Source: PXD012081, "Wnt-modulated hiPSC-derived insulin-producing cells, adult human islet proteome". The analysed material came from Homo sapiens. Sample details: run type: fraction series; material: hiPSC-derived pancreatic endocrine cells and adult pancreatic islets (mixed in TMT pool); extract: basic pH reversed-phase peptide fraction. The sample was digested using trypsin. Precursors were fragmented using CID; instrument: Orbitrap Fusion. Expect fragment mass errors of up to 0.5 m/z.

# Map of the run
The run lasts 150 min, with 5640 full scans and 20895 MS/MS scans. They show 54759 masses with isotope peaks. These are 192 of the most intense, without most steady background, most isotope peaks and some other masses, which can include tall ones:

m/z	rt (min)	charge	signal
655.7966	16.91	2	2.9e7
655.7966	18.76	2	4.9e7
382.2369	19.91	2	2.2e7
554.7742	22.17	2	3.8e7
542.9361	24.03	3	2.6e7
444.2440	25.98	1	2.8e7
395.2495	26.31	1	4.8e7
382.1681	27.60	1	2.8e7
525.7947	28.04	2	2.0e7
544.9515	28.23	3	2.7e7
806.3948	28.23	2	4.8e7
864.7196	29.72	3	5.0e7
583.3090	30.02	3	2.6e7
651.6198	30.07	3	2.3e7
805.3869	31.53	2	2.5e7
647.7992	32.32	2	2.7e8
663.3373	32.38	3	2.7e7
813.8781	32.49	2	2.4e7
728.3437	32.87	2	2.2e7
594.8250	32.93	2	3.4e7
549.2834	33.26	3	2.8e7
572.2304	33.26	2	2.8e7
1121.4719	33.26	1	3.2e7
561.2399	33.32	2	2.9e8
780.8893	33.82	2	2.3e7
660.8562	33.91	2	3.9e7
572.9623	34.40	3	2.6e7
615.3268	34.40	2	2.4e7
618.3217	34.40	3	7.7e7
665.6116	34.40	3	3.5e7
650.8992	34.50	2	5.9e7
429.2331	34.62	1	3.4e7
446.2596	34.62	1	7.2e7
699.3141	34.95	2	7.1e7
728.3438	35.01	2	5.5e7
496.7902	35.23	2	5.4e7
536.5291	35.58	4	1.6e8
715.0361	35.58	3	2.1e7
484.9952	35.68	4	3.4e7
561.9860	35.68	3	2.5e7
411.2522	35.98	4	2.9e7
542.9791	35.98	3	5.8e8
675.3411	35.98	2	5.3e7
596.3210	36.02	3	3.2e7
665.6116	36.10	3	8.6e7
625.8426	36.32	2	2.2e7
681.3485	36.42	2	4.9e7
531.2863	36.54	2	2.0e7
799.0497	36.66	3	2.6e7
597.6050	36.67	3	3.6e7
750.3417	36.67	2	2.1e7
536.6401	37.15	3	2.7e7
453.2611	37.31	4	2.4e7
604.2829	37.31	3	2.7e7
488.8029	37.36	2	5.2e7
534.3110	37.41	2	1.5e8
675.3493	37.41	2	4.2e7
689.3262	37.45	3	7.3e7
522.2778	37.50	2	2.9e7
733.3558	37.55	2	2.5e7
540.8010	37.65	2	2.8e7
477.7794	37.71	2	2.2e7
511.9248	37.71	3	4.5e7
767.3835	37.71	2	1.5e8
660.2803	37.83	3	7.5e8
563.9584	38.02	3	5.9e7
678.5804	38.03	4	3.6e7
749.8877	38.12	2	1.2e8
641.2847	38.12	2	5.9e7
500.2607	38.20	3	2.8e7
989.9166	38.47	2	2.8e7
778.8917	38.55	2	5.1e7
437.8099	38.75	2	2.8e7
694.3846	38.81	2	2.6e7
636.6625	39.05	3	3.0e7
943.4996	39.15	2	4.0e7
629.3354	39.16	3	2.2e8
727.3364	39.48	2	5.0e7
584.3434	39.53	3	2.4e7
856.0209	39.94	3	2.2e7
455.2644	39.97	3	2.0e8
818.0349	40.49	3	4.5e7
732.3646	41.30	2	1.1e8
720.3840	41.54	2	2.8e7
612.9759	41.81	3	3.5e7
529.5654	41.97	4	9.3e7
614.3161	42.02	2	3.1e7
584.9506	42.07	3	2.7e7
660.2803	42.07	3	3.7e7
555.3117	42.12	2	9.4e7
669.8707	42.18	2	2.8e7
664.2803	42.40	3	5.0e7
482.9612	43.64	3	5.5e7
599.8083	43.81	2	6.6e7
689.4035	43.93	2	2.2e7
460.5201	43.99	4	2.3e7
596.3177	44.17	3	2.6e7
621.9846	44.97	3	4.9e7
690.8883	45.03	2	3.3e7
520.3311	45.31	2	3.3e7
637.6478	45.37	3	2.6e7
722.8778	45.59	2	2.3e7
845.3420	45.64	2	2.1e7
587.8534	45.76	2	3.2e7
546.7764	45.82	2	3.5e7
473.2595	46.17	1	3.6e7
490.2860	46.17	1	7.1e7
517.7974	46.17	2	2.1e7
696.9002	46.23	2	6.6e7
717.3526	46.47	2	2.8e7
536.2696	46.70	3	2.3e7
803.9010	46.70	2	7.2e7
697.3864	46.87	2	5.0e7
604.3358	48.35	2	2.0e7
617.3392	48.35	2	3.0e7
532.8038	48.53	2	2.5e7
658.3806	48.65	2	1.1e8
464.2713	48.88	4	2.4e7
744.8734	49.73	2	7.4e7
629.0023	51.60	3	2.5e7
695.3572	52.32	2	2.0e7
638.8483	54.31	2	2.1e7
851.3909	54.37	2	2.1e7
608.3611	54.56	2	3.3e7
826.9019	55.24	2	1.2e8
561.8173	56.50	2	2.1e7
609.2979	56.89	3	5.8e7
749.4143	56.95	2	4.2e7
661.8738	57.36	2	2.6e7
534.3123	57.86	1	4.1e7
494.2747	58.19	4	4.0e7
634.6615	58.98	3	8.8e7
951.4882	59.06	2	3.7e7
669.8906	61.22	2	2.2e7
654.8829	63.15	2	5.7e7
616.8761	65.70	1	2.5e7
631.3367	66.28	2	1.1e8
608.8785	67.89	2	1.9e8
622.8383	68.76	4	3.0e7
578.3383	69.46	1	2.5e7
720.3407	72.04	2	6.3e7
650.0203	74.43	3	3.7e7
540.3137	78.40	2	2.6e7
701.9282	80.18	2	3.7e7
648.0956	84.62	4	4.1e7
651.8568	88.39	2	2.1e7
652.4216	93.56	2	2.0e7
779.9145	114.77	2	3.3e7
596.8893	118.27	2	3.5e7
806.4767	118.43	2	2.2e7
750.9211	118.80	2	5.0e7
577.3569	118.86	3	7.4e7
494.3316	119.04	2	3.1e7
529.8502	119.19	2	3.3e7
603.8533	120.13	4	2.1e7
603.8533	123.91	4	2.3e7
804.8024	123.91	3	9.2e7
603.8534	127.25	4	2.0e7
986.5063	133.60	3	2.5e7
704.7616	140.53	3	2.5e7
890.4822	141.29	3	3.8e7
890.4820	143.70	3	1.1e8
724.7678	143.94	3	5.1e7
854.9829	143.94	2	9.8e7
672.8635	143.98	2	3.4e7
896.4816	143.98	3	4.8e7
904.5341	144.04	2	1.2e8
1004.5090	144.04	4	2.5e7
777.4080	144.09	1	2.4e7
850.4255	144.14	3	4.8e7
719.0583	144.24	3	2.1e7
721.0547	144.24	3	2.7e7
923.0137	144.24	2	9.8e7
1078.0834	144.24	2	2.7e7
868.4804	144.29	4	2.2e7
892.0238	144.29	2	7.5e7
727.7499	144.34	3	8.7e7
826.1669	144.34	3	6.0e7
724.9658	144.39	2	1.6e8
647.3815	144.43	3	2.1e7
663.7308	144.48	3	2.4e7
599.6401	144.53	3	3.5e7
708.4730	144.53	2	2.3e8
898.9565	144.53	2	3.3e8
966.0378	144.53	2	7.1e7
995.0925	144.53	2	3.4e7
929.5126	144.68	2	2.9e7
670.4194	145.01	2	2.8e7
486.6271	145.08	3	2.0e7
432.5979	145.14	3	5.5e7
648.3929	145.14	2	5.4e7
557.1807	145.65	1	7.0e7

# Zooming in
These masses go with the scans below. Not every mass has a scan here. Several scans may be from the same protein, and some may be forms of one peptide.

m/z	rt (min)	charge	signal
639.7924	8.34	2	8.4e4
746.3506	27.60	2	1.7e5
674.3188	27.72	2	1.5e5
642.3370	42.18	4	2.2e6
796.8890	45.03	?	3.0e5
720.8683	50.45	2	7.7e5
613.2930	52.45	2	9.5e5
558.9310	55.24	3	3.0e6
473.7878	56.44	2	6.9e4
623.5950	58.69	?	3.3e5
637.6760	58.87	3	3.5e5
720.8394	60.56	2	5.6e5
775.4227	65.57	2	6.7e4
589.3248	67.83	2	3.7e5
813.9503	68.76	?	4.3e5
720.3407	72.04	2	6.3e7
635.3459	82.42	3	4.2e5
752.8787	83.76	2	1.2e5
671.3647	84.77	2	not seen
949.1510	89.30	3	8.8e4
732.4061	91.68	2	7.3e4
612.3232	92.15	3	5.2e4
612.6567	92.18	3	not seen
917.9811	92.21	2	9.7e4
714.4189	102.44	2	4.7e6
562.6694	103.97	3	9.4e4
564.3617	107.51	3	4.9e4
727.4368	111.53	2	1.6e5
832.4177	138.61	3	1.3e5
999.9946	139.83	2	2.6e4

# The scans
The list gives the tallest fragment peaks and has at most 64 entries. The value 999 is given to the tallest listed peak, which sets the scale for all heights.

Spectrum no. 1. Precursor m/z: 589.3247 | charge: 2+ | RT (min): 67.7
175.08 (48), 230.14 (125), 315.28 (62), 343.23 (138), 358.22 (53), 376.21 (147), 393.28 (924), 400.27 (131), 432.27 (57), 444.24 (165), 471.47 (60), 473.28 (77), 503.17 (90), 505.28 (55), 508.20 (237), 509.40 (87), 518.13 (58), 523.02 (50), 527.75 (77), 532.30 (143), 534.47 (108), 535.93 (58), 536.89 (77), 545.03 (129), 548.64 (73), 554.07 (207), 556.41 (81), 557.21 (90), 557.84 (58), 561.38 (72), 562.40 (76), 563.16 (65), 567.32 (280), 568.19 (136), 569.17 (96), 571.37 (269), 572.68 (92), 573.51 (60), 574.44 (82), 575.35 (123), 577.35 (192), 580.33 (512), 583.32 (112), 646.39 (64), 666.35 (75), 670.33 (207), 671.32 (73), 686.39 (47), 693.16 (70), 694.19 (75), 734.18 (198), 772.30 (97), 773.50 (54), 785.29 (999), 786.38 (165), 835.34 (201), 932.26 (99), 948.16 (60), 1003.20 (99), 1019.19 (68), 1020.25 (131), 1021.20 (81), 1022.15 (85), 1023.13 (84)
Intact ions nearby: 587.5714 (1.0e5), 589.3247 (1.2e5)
Candidate sequences: {"[+229.1629]-LTPEDFAR": "very high"}
Source protein: Vacuolar protein sorting-associated protein VTA1 homolog (VTA1, Q9NP79)
Marked peaks:
ion	m/z
y1	175.08
a1	315.28
b1	343.23
y3-NH3	376.21
y3	393.28
b2	444.24
y4	508.20
y4 M+1	509.40
precursor-H2O 2+	580.33
b4	670.33
b4 M+1	671.32
y6	734.18
b5	785.29
b5 M+1	786.38
y7	835.34

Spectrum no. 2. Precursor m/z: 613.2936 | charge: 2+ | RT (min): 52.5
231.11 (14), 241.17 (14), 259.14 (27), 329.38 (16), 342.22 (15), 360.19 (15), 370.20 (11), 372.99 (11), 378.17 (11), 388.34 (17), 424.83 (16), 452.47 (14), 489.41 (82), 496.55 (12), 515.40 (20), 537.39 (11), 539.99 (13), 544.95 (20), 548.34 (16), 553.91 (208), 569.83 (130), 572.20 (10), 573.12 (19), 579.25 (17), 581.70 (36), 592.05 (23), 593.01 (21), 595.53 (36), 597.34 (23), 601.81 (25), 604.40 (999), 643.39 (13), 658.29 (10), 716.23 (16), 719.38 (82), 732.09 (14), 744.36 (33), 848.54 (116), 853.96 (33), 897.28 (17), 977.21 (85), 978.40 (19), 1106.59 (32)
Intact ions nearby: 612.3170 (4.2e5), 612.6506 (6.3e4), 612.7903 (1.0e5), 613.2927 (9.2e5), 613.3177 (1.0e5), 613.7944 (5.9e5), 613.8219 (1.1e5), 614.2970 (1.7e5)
Candidate sequences: {"[+229.1629]-VGEGFEEET": "very high"}
Source protein: Cellular retinoic acid-binding protein 1 (CRABP1, P29762)
Marked peaks:
ion	m/z
precursor-H2O 2+	604.40
b5	719.38
b6	848.54
b7	977.21
b7 M+1	978.40
b8	1106.59

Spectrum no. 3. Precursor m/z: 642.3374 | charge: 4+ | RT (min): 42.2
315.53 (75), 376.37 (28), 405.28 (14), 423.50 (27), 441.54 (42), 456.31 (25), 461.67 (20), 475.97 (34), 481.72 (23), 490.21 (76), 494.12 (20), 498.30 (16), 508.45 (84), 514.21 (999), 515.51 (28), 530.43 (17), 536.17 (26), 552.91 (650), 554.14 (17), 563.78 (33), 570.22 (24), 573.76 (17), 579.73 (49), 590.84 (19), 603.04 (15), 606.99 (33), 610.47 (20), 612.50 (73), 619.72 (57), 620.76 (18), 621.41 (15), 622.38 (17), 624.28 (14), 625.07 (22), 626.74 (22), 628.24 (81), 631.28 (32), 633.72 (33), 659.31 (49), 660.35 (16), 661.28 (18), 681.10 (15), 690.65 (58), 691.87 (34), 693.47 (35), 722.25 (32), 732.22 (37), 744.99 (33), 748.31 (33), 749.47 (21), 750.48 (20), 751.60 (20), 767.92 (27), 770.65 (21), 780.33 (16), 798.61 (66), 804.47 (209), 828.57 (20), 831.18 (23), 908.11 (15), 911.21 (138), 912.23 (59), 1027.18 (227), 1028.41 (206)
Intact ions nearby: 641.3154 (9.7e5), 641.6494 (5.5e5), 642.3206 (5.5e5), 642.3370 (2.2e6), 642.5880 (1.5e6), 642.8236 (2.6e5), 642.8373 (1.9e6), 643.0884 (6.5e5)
Candidate sequences: {"[+229.1629]-TAQEHDK[+229.1629]RDPVVAYYC[+57.0215]R": "very high"}
Source protein: Vacuolar protein sorting-associated protein VTA1 homolog (VTA1, Q9NP79)
Marked peaks:
ion	m/z
y8 2+	514.21
y11 3+	552.91
b4	659.31
b4 M+1	660.35
y5	732.22
y6	831.18
b6	911.21
y8	1027.18

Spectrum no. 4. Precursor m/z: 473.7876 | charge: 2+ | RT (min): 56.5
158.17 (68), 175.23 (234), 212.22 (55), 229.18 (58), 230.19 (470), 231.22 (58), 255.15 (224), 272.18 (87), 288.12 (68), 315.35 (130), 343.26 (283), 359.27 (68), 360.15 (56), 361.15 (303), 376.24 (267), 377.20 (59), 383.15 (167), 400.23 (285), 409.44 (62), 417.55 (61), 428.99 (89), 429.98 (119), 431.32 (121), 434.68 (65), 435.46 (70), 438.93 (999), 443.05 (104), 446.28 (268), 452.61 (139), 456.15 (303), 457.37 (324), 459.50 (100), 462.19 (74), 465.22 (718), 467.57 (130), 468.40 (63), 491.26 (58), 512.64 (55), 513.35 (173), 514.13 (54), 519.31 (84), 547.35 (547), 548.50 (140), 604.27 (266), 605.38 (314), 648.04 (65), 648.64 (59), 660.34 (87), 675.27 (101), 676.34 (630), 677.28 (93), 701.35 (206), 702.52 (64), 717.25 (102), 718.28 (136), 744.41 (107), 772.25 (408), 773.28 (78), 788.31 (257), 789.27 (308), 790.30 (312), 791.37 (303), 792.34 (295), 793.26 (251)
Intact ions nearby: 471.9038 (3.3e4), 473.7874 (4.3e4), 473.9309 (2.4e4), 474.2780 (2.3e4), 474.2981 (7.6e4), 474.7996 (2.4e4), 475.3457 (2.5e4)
Candidate sequences: {"[+229.1629]-FLGGPAR": "low", "[+229.1629]-LGFPGAR": "very low"}
More than one sequence is compatible with the scan.
Marked peaks under the best match:
ion	m/z
y1-NH3	158.17
y1	175.23
y3	343.26
y4-NH3	383.15
y4	400.23
y5	457.37
a2	462.19
a3	519.31
b3	547.35
b3 M+1	548.50
b4	604.27
b5	701.35
b5 M+1	702.52
b6	772.25
b6 M+1	773.28

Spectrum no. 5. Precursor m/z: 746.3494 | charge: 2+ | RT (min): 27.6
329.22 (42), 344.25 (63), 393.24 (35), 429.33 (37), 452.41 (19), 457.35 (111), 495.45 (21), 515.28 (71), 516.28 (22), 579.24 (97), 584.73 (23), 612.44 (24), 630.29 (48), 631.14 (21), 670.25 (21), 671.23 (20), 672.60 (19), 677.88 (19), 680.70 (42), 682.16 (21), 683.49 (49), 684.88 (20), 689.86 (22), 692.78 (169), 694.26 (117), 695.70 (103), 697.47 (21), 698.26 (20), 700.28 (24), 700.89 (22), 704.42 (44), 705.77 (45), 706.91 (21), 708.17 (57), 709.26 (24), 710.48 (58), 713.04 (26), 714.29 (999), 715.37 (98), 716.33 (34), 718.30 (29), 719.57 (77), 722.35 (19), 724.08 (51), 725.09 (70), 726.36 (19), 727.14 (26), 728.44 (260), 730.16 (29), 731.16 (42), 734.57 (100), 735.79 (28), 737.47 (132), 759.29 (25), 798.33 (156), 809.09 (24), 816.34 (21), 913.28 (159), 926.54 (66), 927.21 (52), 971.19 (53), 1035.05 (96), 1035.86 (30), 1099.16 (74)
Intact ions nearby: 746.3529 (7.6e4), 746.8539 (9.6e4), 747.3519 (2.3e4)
Candidate sequences: {"[+229.1629]-NIPEDN[+0.9840]ADM[+15.9949]AR": "very high"}
Source protein: Bifunctional purine biosynthesis protein ATIC (ATIC, P31939)
Marked peaks:
ion	m/z
b1	344.25
y3	393.24
a2	429.33
b2	457.35
y5	579.24
b4	683.49
y6	694.26
precursor-H2O 2+	737.47
b5	798.33
b6	913.28

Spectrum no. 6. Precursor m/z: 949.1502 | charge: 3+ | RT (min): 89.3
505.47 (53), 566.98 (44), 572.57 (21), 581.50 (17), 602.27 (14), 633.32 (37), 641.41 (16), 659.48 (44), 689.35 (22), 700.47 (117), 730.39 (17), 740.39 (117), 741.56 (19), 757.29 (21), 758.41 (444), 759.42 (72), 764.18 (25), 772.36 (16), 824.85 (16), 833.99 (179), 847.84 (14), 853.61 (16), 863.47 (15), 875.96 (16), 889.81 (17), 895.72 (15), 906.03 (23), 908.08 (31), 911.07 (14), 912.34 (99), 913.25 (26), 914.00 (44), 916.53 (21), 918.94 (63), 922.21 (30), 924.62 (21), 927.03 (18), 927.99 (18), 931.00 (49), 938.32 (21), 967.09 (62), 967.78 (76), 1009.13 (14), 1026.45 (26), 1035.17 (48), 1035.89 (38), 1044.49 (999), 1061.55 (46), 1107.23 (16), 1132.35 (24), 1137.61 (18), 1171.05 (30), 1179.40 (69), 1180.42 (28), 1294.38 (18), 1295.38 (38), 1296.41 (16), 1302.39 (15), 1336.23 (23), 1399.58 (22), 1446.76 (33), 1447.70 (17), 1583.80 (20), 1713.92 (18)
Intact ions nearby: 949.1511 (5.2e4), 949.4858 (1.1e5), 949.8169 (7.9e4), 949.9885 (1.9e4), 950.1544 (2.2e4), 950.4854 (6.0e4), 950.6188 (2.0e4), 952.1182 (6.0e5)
Candidate sequences: {"[+229.1629]-QTISVPGPP[+15.9949]GPP[+15.9949]GPP[+15.9949]GPP[+15.9949]GTMGASSGVR": "low", "[+229.1629]-QTISVPGPP[+15.9949]GPP[+15.9949]GPP[+15.9949]GPPGTM[+15.9949]GASSGVR": "very low"}
Too few site-determining ions to place the modification firmly.
Source protein: Collagen alpha-1(XVIII) chain (COL18A1, P39060), if the peptide is right
Marked peaks under the best match:
ion	m/z
y12 2+	566.98
y7	633.32
b4	659.48
y15 2+	700.47
b5-H2O	740.39
b5-H2O M+1	741.56
b5	758.41
b5 M+1	759.42
y18 2+	833.99
b17 2+	906.03
b7	912.34
b7 M+1	913.25
y20 2+	918.94
y23 2+	1044.49
y12	1132.35
b23 2+	1171.05
b27 2+	1336.23
y15	1399.58
b13	1446.76
b13 M+1	1447.70
b16	1713.92

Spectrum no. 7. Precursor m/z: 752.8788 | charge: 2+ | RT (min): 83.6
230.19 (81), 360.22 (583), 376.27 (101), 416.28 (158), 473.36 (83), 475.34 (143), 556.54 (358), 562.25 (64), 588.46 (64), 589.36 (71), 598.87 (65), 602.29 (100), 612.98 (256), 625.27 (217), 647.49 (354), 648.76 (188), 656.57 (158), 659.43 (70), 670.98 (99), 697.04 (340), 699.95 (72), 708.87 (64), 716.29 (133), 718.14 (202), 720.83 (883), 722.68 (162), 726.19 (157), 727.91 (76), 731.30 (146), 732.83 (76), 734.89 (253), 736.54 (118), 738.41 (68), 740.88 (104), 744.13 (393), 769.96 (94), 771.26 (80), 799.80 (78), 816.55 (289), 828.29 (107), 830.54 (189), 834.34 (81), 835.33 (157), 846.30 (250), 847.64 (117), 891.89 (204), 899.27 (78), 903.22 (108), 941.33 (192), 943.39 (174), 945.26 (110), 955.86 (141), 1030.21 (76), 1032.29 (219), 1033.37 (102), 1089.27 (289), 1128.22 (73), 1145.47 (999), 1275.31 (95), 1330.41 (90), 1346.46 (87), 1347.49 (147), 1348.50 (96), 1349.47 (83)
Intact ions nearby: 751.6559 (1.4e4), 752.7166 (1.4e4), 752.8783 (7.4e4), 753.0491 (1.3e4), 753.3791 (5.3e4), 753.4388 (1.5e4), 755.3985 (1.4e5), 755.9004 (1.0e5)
Candidate sequences: {"[+229.1629]-WWNNLSDGQR": "very high"}
Source protein: Presenilin-associated rhomboid-like protein, mitochondrial (PARL, Q9H300)
Marked peaks:
ion	m/z
y3	360.22
b1	416.28
y4	475.34
y5	562.25
b2	602.29
b3	716.29
precursor-H2O 2+	744.13
y7-H2O	771.26
b4	830.54
y8	903.22
b5	943.39
y9	1089.27
b7	1145.47
b9	1330.41

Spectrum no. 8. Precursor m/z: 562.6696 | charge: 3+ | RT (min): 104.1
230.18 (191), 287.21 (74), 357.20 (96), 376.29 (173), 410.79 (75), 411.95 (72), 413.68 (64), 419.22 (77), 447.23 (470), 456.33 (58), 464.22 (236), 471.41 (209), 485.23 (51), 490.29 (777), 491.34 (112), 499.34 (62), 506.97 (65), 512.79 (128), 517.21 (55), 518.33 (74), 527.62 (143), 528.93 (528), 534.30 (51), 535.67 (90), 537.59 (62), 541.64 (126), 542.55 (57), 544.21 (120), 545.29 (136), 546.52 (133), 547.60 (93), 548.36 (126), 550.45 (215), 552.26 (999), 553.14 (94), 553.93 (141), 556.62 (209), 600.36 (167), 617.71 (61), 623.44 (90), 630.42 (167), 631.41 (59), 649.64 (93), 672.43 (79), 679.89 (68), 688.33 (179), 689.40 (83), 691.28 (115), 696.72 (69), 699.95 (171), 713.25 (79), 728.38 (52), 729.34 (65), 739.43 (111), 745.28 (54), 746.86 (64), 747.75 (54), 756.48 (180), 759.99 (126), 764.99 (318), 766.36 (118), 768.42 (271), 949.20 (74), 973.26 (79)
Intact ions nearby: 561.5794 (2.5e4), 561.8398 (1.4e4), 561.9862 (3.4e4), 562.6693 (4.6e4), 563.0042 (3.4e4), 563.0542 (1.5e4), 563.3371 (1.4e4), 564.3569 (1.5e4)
Candidate sequences: {"[+229.1629]-IITRPMDLQTLR": "very high"}
Source protein: Transcription initiation factor TFIID subunit 1-like (TAF1L, Q8IZX4) (or a close relative)
Marked peaks:
ion	m/z
b4 2+	357.20
b2	456.33
b6 2+	471.41
y4-H2O	499.34
y4	517.21
b7 2+	528.93
y5	630.42
y5 M+1	631.41
b9 2+	649.64
y11 2+	672.43
b10 2+	699.95
y6	745.28
b11 2+	756.48

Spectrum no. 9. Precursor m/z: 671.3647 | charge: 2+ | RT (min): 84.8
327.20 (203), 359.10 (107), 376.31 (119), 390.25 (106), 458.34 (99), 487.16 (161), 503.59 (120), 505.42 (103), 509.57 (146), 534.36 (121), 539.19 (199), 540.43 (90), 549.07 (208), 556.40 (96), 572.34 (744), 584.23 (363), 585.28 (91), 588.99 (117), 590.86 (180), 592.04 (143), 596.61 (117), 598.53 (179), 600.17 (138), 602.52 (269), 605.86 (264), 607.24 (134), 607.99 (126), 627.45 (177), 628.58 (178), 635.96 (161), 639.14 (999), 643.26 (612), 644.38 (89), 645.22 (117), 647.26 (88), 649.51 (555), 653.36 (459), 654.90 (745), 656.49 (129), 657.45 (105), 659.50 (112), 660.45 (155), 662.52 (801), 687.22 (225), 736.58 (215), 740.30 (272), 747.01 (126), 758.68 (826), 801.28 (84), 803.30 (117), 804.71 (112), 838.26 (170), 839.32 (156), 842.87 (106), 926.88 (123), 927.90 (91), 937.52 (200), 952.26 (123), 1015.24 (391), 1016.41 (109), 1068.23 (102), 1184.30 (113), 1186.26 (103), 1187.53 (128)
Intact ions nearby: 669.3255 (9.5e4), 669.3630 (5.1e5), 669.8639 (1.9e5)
Candidate sequences: {"[+229.1629]-C[+57.0215]IYTAVMVR": "high"}
Source protein: DNA-directed RNA polymerase III subunit RPC2 (POLR3B, Q9NW08)
Marked peaks:
ion	m/z
b1	390.25
precursor-H2O 2+	662.52
b5	838.26
b6	937.52

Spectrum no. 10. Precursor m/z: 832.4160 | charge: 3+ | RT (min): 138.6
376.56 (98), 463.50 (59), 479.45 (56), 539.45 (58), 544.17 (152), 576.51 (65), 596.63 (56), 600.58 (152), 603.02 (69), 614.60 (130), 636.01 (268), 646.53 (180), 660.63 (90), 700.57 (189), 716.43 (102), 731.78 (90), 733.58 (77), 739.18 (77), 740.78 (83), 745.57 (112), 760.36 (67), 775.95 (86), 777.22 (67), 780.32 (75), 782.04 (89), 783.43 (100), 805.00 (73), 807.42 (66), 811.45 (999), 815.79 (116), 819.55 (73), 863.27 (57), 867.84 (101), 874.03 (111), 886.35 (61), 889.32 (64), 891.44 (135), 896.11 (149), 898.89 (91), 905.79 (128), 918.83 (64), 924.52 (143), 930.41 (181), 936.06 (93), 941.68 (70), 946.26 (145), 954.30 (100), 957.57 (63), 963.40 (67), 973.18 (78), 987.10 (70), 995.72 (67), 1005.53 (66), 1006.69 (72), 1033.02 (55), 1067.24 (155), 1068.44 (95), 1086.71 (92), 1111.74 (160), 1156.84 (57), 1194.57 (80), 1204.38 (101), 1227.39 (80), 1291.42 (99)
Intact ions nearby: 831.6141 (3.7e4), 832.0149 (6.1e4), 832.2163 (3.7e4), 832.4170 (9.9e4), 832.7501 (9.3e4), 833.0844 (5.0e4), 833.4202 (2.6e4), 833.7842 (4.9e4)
Candidate sequences: {"[+229.1629]-EEFTAFLHPEEFEHM[+15.9949]K[+229.1629]": "high"}
Source protein: Reticulocalbin-1 (RCN1, Q15293)
Marked peaks:
ion	m/z
y8 2+	646.53
b11 2+	780.32
b5	807.42
b6	954.30
b14 2+	987.10
b7	1067.24
b7 M+1	1068.44
y7	1194.57
b8	1204.38
y8	1291.42

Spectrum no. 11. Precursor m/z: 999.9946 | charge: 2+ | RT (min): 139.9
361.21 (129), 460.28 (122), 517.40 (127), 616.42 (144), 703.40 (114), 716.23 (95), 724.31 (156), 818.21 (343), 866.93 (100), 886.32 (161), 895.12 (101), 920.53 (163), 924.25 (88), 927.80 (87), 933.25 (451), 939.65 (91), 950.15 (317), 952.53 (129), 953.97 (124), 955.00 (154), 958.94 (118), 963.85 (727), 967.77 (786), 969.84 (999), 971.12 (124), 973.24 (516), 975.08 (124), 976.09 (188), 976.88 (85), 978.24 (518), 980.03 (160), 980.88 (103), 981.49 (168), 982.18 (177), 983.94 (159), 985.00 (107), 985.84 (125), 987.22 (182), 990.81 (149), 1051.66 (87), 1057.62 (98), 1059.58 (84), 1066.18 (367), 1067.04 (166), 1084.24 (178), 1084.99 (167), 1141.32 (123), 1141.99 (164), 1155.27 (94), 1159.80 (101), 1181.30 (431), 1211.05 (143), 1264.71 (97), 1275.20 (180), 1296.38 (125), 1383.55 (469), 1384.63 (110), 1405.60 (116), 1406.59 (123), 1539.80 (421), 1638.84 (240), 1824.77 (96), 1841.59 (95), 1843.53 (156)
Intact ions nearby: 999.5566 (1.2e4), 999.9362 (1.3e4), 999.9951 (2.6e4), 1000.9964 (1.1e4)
Candidate sequences: {"[+229.1629]-MVGVSDDVNEYAMALR": "very high"}
Source protein: E3 ubiquitin-protein ligase RNF123 (RNF123, Q5XPI4)
Marked peaks:
ion	m/z
b1	361.21
b2	460.28
b4	616.42
b5	703.40
y6	724.31
b6	818.21
b7	933.25
precursor-H2O 2+	990.81
y9	1066.18
y9 M+1	1067.04
y10	1181.30
y11	1296.38
y12	1383.55
y12 M+1	1384.63
y14	1539.80
y15	1638.84
b15	1824.77

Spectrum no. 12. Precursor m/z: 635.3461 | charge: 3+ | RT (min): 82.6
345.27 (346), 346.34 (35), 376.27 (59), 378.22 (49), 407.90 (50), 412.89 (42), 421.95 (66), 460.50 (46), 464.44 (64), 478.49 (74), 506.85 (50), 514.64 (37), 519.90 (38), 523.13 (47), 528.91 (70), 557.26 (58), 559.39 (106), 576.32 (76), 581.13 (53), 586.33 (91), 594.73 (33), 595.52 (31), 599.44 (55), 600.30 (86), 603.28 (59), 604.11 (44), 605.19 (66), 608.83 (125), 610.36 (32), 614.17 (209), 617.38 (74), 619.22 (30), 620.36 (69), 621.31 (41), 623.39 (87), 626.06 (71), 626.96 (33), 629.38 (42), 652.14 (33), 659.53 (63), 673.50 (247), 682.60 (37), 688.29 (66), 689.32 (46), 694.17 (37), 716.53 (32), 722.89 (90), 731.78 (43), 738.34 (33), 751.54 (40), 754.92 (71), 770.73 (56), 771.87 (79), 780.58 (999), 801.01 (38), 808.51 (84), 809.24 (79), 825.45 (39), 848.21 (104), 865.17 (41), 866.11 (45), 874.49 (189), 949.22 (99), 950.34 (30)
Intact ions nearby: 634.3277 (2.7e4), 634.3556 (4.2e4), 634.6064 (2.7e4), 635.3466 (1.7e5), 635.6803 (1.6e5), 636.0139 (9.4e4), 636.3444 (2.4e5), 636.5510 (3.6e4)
Candidate sequences: {"[+229.1629]-RQIQSLTC[+57.0215]EVDGLR": "very high"}
Source protein: Peripherin (PRPH, P41219)
Marked peaks:
ion	m/z
y3	345.27
y5	559.39
b8-NH3 2+ or b8-H2O 2+	600.30
b8 2+	608.83
b9 2+	673.50
y6	688.29
b10 2+	722.89
b11 2+	780.58
y7	848.21
y8	949.22
y8 M+1	950.34

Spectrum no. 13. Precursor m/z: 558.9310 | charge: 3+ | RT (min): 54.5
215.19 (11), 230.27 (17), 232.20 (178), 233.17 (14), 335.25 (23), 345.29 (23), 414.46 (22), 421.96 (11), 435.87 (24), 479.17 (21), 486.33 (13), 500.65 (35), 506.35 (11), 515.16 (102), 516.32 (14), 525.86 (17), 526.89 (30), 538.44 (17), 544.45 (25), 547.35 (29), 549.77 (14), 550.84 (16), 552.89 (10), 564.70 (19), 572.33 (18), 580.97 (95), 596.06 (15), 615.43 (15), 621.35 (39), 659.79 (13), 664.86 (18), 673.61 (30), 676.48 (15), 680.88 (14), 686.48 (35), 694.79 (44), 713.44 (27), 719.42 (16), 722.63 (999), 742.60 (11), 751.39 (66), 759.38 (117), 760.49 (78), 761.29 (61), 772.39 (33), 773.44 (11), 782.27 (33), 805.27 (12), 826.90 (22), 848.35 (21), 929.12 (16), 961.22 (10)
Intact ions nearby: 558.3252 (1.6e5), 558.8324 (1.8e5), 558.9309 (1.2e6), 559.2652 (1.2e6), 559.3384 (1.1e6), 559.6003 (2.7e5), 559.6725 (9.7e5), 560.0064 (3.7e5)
Candidate sequences: {"[+229.1629]-VGEGFEEETVDGR with a sodium ion in place of a proton (+21.982 Da); the site is not settled": "high"}
Source protein: Cellular retinoic acid-binding protein 1 (CRABP1, P29762)
Marked peaks:
ion	m/z
y2	232.20
b3	515.16
b3 M+1	516.32
y5	547.35
y10 2+	580.97
y12 2+	673.61
b11-H2O 2+	713.44
b11 2+	722.63
b6	848.35

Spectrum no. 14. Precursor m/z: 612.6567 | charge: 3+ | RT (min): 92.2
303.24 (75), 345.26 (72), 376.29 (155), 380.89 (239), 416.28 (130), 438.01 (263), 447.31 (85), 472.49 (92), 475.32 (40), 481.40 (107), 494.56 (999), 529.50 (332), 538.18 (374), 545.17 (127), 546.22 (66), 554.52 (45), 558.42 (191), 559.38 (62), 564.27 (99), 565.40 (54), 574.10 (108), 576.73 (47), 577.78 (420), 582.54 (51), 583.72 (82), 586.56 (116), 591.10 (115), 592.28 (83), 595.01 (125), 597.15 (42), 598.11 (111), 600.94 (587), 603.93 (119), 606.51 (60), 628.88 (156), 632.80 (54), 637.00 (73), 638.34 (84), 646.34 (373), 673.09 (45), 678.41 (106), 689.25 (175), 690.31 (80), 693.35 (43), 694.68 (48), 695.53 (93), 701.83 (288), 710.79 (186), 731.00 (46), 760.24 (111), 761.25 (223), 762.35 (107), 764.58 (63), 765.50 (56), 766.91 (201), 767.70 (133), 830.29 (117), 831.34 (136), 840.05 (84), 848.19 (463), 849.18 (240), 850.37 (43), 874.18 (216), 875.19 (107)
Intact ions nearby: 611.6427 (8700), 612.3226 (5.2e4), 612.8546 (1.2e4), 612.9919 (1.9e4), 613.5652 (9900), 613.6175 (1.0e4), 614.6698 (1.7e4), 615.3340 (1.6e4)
Candidate sequences: {"[+229.1629]-SGAIMANLSDTEIQR isolated at M+1": "very high"}
Source protein: Liprin-alpha-3 (PPFIA3, O75145)
Marked peaks:
ion	m/z
y2	303.24
y3	416.28
y8 2+	481.40
b8 2+	494.56
y9 2+ or b9 2+	538.18
y4	545.17
b4	558.42
b4 M+1	559.38
y5	646.34
b5	689.25
b5 M+1	690.31
b6 or y14 2+	760.24
y6	761.25
y6 M+1	762.35
b13 2+	766.91
y7	848.19
y7 M+1	849.18

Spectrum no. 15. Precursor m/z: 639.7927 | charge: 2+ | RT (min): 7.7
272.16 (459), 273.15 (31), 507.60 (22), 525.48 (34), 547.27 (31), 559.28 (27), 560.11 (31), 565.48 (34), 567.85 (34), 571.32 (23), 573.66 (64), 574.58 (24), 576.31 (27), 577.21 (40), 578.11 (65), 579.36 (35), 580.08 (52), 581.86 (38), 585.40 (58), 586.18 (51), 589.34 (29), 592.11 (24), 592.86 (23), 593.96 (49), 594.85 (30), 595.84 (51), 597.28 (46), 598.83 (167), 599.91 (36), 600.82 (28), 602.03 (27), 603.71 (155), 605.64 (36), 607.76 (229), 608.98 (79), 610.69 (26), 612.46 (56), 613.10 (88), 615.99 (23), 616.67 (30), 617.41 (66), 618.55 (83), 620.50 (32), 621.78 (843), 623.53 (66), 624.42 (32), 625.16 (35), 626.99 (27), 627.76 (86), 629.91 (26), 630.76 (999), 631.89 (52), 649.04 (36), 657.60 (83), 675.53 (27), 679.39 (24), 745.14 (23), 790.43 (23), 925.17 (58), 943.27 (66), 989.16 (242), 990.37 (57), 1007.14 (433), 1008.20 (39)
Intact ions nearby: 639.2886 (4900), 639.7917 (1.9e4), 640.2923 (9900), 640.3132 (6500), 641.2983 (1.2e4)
Candidate sequences: unknown

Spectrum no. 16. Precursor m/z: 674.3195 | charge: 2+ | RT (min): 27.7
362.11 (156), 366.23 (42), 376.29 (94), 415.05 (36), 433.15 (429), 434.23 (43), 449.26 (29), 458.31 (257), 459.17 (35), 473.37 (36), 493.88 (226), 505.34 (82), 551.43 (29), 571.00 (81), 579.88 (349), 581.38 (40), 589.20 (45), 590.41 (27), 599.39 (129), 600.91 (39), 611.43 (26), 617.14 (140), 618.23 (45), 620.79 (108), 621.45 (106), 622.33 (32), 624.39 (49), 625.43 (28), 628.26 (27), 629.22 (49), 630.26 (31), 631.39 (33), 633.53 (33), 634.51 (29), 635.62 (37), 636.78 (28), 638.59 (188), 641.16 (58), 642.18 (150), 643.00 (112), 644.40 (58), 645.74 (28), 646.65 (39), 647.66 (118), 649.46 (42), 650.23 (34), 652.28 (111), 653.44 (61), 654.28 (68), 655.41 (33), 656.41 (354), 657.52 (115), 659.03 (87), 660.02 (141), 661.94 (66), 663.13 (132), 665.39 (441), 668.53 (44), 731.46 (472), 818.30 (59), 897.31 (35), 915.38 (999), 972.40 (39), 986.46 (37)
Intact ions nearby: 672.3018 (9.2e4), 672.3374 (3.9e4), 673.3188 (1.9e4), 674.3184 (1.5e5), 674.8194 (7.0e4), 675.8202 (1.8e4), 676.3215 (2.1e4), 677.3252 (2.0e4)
Candidate sequences: {"[+42.0106]-M[+15.9949]GDAPSPEEK[+229.1629]": "very high"}
Source protein: Tyrosine--tRNA ligase, cytoplasmic (YARS1, P54577)
Marked peaks:
ion	m/z
b3	362.11
y1	376.29
b4-H2O	415.05
b4	433.15
b4 M+1	434.23
y6 2+	458.31
y7 2+	493.88
y2	505.34
y9 2+	579.88
a6	589.20
b6	617.14
b6 M+1	618.23
precursor-H2O 2+	665.39
y4	731.46
y6	915.38
b9	972.40
y7	986.46

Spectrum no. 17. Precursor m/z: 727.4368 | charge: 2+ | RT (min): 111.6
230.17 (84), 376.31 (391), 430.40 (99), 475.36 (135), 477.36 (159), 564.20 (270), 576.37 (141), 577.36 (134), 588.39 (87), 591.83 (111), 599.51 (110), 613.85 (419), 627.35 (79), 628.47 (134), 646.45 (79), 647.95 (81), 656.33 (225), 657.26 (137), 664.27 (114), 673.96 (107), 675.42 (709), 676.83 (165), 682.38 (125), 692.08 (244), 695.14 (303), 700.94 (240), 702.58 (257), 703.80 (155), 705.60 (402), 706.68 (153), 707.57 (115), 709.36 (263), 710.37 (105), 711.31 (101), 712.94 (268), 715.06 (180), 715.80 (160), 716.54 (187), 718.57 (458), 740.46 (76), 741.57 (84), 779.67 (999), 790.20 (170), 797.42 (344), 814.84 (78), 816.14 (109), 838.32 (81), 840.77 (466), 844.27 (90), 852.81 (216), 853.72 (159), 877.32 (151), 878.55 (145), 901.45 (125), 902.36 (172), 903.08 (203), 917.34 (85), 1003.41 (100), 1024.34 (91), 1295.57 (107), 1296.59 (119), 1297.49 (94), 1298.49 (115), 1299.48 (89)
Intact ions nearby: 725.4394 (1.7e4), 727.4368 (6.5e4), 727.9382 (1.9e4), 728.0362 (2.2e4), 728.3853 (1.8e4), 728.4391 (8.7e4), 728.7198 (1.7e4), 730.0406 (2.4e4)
Candidate sequences: {"[+229.1629]-SLFSN[+0.9840]VVTK[+229.1629]": "very high"}
Source protein: Bifunctional purine biosynthesis protein ATIC (ATIC, P31939)
Marked peaks:
ion	m/z
y1	376.31
b2	430.40
y2	477.36
y3	576.37
b4-H2O	646.45
b4	664.27
y4	675.42
precursor-H2O 2+	718.57
b5	779.67
y6	877.32
y7	1024.34

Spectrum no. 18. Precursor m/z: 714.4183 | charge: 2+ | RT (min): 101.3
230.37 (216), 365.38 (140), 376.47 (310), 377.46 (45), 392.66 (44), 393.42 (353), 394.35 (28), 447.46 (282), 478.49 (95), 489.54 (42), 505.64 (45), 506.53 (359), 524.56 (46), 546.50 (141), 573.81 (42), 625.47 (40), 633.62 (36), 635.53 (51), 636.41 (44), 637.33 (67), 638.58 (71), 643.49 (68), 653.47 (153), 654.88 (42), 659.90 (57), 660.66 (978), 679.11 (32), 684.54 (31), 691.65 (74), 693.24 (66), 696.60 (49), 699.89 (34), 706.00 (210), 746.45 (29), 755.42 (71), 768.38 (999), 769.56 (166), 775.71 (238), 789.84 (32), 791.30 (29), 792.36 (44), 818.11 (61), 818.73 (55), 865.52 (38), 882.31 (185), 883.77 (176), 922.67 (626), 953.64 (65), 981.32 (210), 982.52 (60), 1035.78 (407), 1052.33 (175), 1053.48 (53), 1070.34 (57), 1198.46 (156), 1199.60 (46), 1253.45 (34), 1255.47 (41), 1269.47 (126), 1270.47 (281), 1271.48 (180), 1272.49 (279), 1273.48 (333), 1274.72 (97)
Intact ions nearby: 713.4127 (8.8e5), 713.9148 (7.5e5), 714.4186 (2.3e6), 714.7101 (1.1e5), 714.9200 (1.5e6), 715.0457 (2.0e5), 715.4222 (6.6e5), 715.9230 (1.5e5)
Candidate sequences: {"[+229.1629]-YIFDNVAK[+229.1629]": "very high"}
Source protein: Reticulocalbin-1 (RCN1, Q15293)
Marked peaks:
ion	m/z
a1	365.38
y1	376.47
y1 M+1	377.46
b1	393.42
b1 M+1	394.35
y2	447.46
a2	478.49
b2	506.53
y3	546.50
a3	625.47
b3-H2O	635.53
y4-NH3	643.49
b3	653.47
y4	660.66
b4	768.38
b4 M+1	769.56
y5	775.71
b5-NH3	865.52
y6	922.67
a6	953.64
y7	1035.78

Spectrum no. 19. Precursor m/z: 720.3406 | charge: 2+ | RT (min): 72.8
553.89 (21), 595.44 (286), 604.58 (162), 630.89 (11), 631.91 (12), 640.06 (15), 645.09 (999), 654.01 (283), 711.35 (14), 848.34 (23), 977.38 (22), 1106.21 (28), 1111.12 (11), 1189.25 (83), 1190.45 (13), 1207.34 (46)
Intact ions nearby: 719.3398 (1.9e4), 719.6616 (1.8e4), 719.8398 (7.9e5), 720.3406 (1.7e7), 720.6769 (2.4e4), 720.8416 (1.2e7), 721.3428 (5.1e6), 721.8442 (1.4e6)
Against scan 2, this peptide measures about 214.09 Da heavier. Shared peaks include scan 2's b6, b7 and b8.
Candidate sequences: {"[+229.1629]-VGEGFEEETVD": "high"}
Source protein: Cellular retinoic acid-binding protein 1 (CRABP1, P29762)
Marked peaks:
ion	m/z
b6	848.34
b7	977.38
b8	1106.21
b9-H2O	1189.25
b9	1207.34

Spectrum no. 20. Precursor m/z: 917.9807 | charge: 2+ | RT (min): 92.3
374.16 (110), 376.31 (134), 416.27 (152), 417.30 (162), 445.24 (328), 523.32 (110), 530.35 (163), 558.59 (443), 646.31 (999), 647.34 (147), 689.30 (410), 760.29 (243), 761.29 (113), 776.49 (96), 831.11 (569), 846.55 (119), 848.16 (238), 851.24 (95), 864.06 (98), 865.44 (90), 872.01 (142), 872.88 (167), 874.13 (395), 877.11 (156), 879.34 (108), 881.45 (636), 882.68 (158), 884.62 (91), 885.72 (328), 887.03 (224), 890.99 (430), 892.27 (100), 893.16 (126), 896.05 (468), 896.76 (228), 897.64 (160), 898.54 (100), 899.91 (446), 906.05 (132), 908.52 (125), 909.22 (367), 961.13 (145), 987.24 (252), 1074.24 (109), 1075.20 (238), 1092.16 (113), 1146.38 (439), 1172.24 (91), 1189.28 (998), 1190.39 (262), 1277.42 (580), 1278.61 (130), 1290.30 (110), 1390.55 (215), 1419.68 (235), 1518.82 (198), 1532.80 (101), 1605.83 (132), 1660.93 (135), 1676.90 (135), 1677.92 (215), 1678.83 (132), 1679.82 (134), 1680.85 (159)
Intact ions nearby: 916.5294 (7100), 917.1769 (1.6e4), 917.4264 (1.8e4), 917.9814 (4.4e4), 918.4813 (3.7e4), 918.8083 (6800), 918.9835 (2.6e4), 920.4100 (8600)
Candidate sequences: {"[+229.1629]-SGAIMANLSDTEIQR": "very high"}
Source protein: Liprin-alpha-3 (PPFIA3, O75145)
Marked peaks:
ion	m/z
b2	374.16
y3	416.27
a3	417.30
b3	445.24
y5	646.31
y5 M+1	647.34
b5	689.30
b6	760.29
y7	848.16
b7	874.13
precursor-H2O 2+	909.22
y8	961.13
b8	987.24
b9	1074.24
y9	1075.20
y10	1146.38
b10	1189.28
b10 M+1	1190.39
y11	1277.42
y11 M+1	1278.61
b11	1290.30
y12	1390.55
b12	1419.68
y14	1518.82
b13	1532.80

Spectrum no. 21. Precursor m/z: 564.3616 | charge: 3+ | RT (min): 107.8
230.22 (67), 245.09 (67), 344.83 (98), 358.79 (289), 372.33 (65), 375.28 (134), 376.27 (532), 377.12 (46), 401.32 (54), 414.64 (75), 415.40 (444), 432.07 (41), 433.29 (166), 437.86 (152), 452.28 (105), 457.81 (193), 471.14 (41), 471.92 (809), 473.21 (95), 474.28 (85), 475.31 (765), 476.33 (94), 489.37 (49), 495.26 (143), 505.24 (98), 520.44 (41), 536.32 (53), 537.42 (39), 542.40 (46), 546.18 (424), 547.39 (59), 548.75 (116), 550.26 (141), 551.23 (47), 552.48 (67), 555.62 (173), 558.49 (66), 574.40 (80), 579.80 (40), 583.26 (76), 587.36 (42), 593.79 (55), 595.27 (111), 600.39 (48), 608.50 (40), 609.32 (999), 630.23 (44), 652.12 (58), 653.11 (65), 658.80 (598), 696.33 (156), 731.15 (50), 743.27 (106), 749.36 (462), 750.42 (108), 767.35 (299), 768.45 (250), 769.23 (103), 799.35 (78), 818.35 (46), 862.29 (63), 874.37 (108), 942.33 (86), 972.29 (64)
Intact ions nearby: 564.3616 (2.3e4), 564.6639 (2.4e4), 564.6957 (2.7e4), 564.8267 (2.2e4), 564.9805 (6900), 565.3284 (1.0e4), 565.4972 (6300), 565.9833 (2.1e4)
Candidate sequences: {"[+229.1629]-K[+229.1629]EILPFEK[+229.1629]": "very high"}
Source protein: SAFB-like transcription modulator (SLTM, Q9NWH9)
Marked peaks:
ion	m/z
b2 2+	358.79
y4 2+	375.28
y1	376.27
y1 M+1	377.12
b3 2+	415.40
b4 2+	471.92
y2	505.24
b5 2+	520.44
b1	587.36
b6 2+	593.79
b7 2+	658.80
y4	749.36
y4 M+1	750.42

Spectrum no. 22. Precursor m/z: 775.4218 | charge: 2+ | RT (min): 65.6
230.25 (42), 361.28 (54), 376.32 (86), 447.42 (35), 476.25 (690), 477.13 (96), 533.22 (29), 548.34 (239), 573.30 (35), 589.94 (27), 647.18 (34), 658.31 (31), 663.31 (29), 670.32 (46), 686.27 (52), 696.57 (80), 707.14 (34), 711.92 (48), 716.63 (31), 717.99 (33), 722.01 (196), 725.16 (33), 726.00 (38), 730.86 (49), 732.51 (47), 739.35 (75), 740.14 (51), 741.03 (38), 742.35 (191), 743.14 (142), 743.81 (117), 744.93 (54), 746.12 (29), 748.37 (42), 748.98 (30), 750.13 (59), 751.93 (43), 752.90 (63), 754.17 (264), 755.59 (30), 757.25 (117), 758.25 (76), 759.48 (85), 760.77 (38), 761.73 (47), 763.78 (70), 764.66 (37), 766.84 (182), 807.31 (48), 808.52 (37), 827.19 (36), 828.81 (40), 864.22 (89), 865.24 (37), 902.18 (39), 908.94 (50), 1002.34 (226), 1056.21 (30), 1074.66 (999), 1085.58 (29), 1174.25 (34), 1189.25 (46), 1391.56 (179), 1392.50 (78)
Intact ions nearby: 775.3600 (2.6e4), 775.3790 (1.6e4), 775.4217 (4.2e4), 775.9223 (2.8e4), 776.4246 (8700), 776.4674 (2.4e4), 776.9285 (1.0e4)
Candidate sequences: {"[+229.1629]-MDPLGGSDTAK[+229.1629]": "very high"}
Source protein: Synaptic vesicle membrane protein VAT-1 homolog (VAT1, Q99536)
Marked peaks:
ion	m/z
b1	361.28
y1	376.32
y2	447.42
b2	476.25
b2 M+1	477.13
y3	548.34
b3	573.30
a4	658.31
y4	663.31
b4	686.27
y5-H2O	732.51
y6	807.31
y7	864.22
y7 M+1	865.24
b8	1002.34
y9	1074.66
b9-H2O	1085.58

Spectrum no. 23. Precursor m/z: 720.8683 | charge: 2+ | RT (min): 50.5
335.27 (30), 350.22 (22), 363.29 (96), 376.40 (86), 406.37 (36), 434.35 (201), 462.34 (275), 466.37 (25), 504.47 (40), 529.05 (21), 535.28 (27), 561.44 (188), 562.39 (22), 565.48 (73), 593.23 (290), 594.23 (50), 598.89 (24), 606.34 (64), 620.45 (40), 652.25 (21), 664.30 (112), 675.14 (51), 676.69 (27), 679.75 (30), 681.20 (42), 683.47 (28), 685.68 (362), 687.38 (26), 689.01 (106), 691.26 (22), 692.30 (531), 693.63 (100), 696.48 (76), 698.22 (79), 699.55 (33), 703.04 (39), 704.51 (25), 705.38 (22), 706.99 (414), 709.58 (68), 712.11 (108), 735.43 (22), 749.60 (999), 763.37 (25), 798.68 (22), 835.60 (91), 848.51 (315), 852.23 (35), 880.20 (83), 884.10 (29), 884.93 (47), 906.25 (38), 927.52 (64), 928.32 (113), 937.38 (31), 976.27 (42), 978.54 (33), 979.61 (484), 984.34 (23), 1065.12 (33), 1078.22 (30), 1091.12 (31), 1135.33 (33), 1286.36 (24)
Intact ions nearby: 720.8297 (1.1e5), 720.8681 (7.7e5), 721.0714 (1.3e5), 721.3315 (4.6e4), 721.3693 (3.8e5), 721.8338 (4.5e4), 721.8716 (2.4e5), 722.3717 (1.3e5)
Candidate sequences: no peptide assigned

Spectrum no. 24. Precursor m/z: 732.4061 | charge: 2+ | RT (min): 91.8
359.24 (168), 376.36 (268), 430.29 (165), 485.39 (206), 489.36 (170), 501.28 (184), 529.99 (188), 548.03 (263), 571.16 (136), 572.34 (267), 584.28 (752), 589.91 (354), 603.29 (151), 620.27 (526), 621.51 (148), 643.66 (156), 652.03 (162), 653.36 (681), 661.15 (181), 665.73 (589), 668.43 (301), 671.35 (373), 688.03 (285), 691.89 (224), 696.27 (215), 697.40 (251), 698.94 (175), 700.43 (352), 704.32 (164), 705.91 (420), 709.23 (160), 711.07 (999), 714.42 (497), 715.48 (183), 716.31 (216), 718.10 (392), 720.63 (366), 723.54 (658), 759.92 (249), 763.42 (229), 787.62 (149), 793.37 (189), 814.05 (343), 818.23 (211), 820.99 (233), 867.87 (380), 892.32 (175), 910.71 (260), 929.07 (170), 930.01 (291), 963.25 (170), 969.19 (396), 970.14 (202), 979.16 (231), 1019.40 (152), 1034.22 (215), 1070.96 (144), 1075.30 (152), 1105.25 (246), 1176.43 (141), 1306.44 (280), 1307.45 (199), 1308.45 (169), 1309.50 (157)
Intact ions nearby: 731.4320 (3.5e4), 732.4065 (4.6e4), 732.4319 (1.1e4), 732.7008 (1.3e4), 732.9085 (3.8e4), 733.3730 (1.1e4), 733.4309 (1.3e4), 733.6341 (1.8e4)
Candidate sequences: {"[+229.1629]-EAAAVFQETLR": "very high"}
Source protein: Tetratricopeptide repeat protein 31 (TTC31, Q49AM3)
Marked peaks:
ion	m/z
b1	359.24
b2	430.29
b3	501.28
b4	572.34
b5-H2O	653.36
b5	671.35
precursor-H2O 2+	723.54
y6	793.37
y7	892.32
b9	1176.43

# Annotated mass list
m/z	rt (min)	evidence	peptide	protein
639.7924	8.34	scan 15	unlabelled	-
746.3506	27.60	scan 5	[+229.1629]-NIPEDN[+0.9840]ADM[+15.9949]AR	ATIC
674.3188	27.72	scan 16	[+42.0106]-M[+15.9949]GDAPSPEEK[+229.1629]	YARS1
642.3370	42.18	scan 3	[+229.1629]-TAQEHDK[+229.1629]RDPVVAYYC[+57.0215]R	VTA1
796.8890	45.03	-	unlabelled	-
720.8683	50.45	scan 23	unlabelled	-
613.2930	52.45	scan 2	[+229.1629]-VGEGFEEET	CRABP1
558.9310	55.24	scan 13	[+229.1629]-VGEGFEEETVDGR with a sodium ion in place of a proton (+21.982 Da) (unlocalised)	CRABP1
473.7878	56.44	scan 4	[+229.1629]-FLGGPAR (only a guess)	-
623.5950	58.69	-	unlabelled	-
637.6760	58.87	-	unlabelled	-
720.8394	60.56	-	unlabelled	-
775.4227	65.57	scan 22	[+229.1629]-MDPLGGSDTAK[+229.1629]	VAT1
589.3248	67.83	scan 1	[+229.1629]-LTPEDFAR	VTA1
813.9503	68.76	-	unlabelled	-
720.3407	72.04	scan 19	[+229.1629]-VGEGFEEETVD	CRABP1
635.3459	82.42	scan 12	[+229.1629]-RQIQSLTC[+57.0215]EVDGLR	PRPH
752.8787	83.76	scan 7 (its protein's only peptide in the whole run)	[+229.1629]-WWNNLSDGQR	PARL (rests on one peptide)
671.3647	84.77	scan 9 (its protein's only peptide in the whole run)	[+229.1629]-C[+57.0215]IYTAVMVR	POLR3B (rests on one peptide)
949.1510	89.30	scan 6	[+229.1629]-QTISVPGPP[+15.9949]GPP[+15.9949]GPP[+15.9949]GPP[+15.9949]GTMGASSGVR (uncertain)	COL18A1, if the peptide is right
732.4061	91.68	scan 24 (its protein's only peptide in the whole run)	[+229.1629]-EAAAVFQETLR	TTC31 (rests on one peptide)
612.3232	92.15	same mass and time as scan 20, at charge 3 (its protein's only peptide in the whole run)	[+229.1629]-SGAIMANLSDTEIQR	PPFIA3 (rests on one peptide)
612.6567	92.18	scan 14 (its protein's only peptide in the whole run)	[+229.1629]-SGAIMANLSDTEIQR isolated at M+1	PPFIA3 (rests on one peptide)
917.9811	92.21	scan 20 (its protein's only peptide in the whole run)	[+229.1629]-SGAIMANLSDTEIQR	PPFIA3 (rests on one peptide)
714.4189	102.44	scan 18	[+229.1629]-YIFDNVAK[+229.1629]	RCN1
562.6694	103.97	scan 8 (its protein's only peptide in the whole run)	[+229.1629]-IITRPMDLQTLR	TAF1L (or a close relative) (rests on one peptide)
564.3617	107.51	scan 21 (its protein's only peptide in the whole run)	[+229.1629]-K[+229.1629]EILPFEK[+229.1629]	SLTM (rests on one peptide)
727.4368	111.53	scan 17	[+229.1629]-SLFSN[+0.9840]VVTK[+229.1629]	ATIC
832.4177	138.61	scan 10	[+229.1629]-EEFTAFLHPEEFEHM[+15.9949]K[+229.1629]	RCN1
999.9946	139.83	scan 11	[+229.1629]-MVGVSDDVNEYAMALR	RNF123

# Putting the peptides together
- Scans 1 and 3: 2 peptides of Vacuolar protein sorting-associated protein VTA1 homolog (VTA1, Q9NP79). These scans cover residues 23-39 and 264-271 of its 307 residues.
- Scans 2, 13 and 19: 3 peptides of Cellular retinoic acid-binding protein 1 (CRABP1, P29762). These scans cover residues 68-80 of its 137 residues.
- Scans 5 and 17: 2 peptides of Bifunctional purine biosynthesis protein ATIC (ATIC, P31939). These scans cover residues 80-90 and 398-406 of its 592 residues.
- Scans 10 and 18: 2 peptides of Reticulocalbin-1 (RCN1, Q15293). These scans cover residues 115-122 and 189-204 of its 331 residues.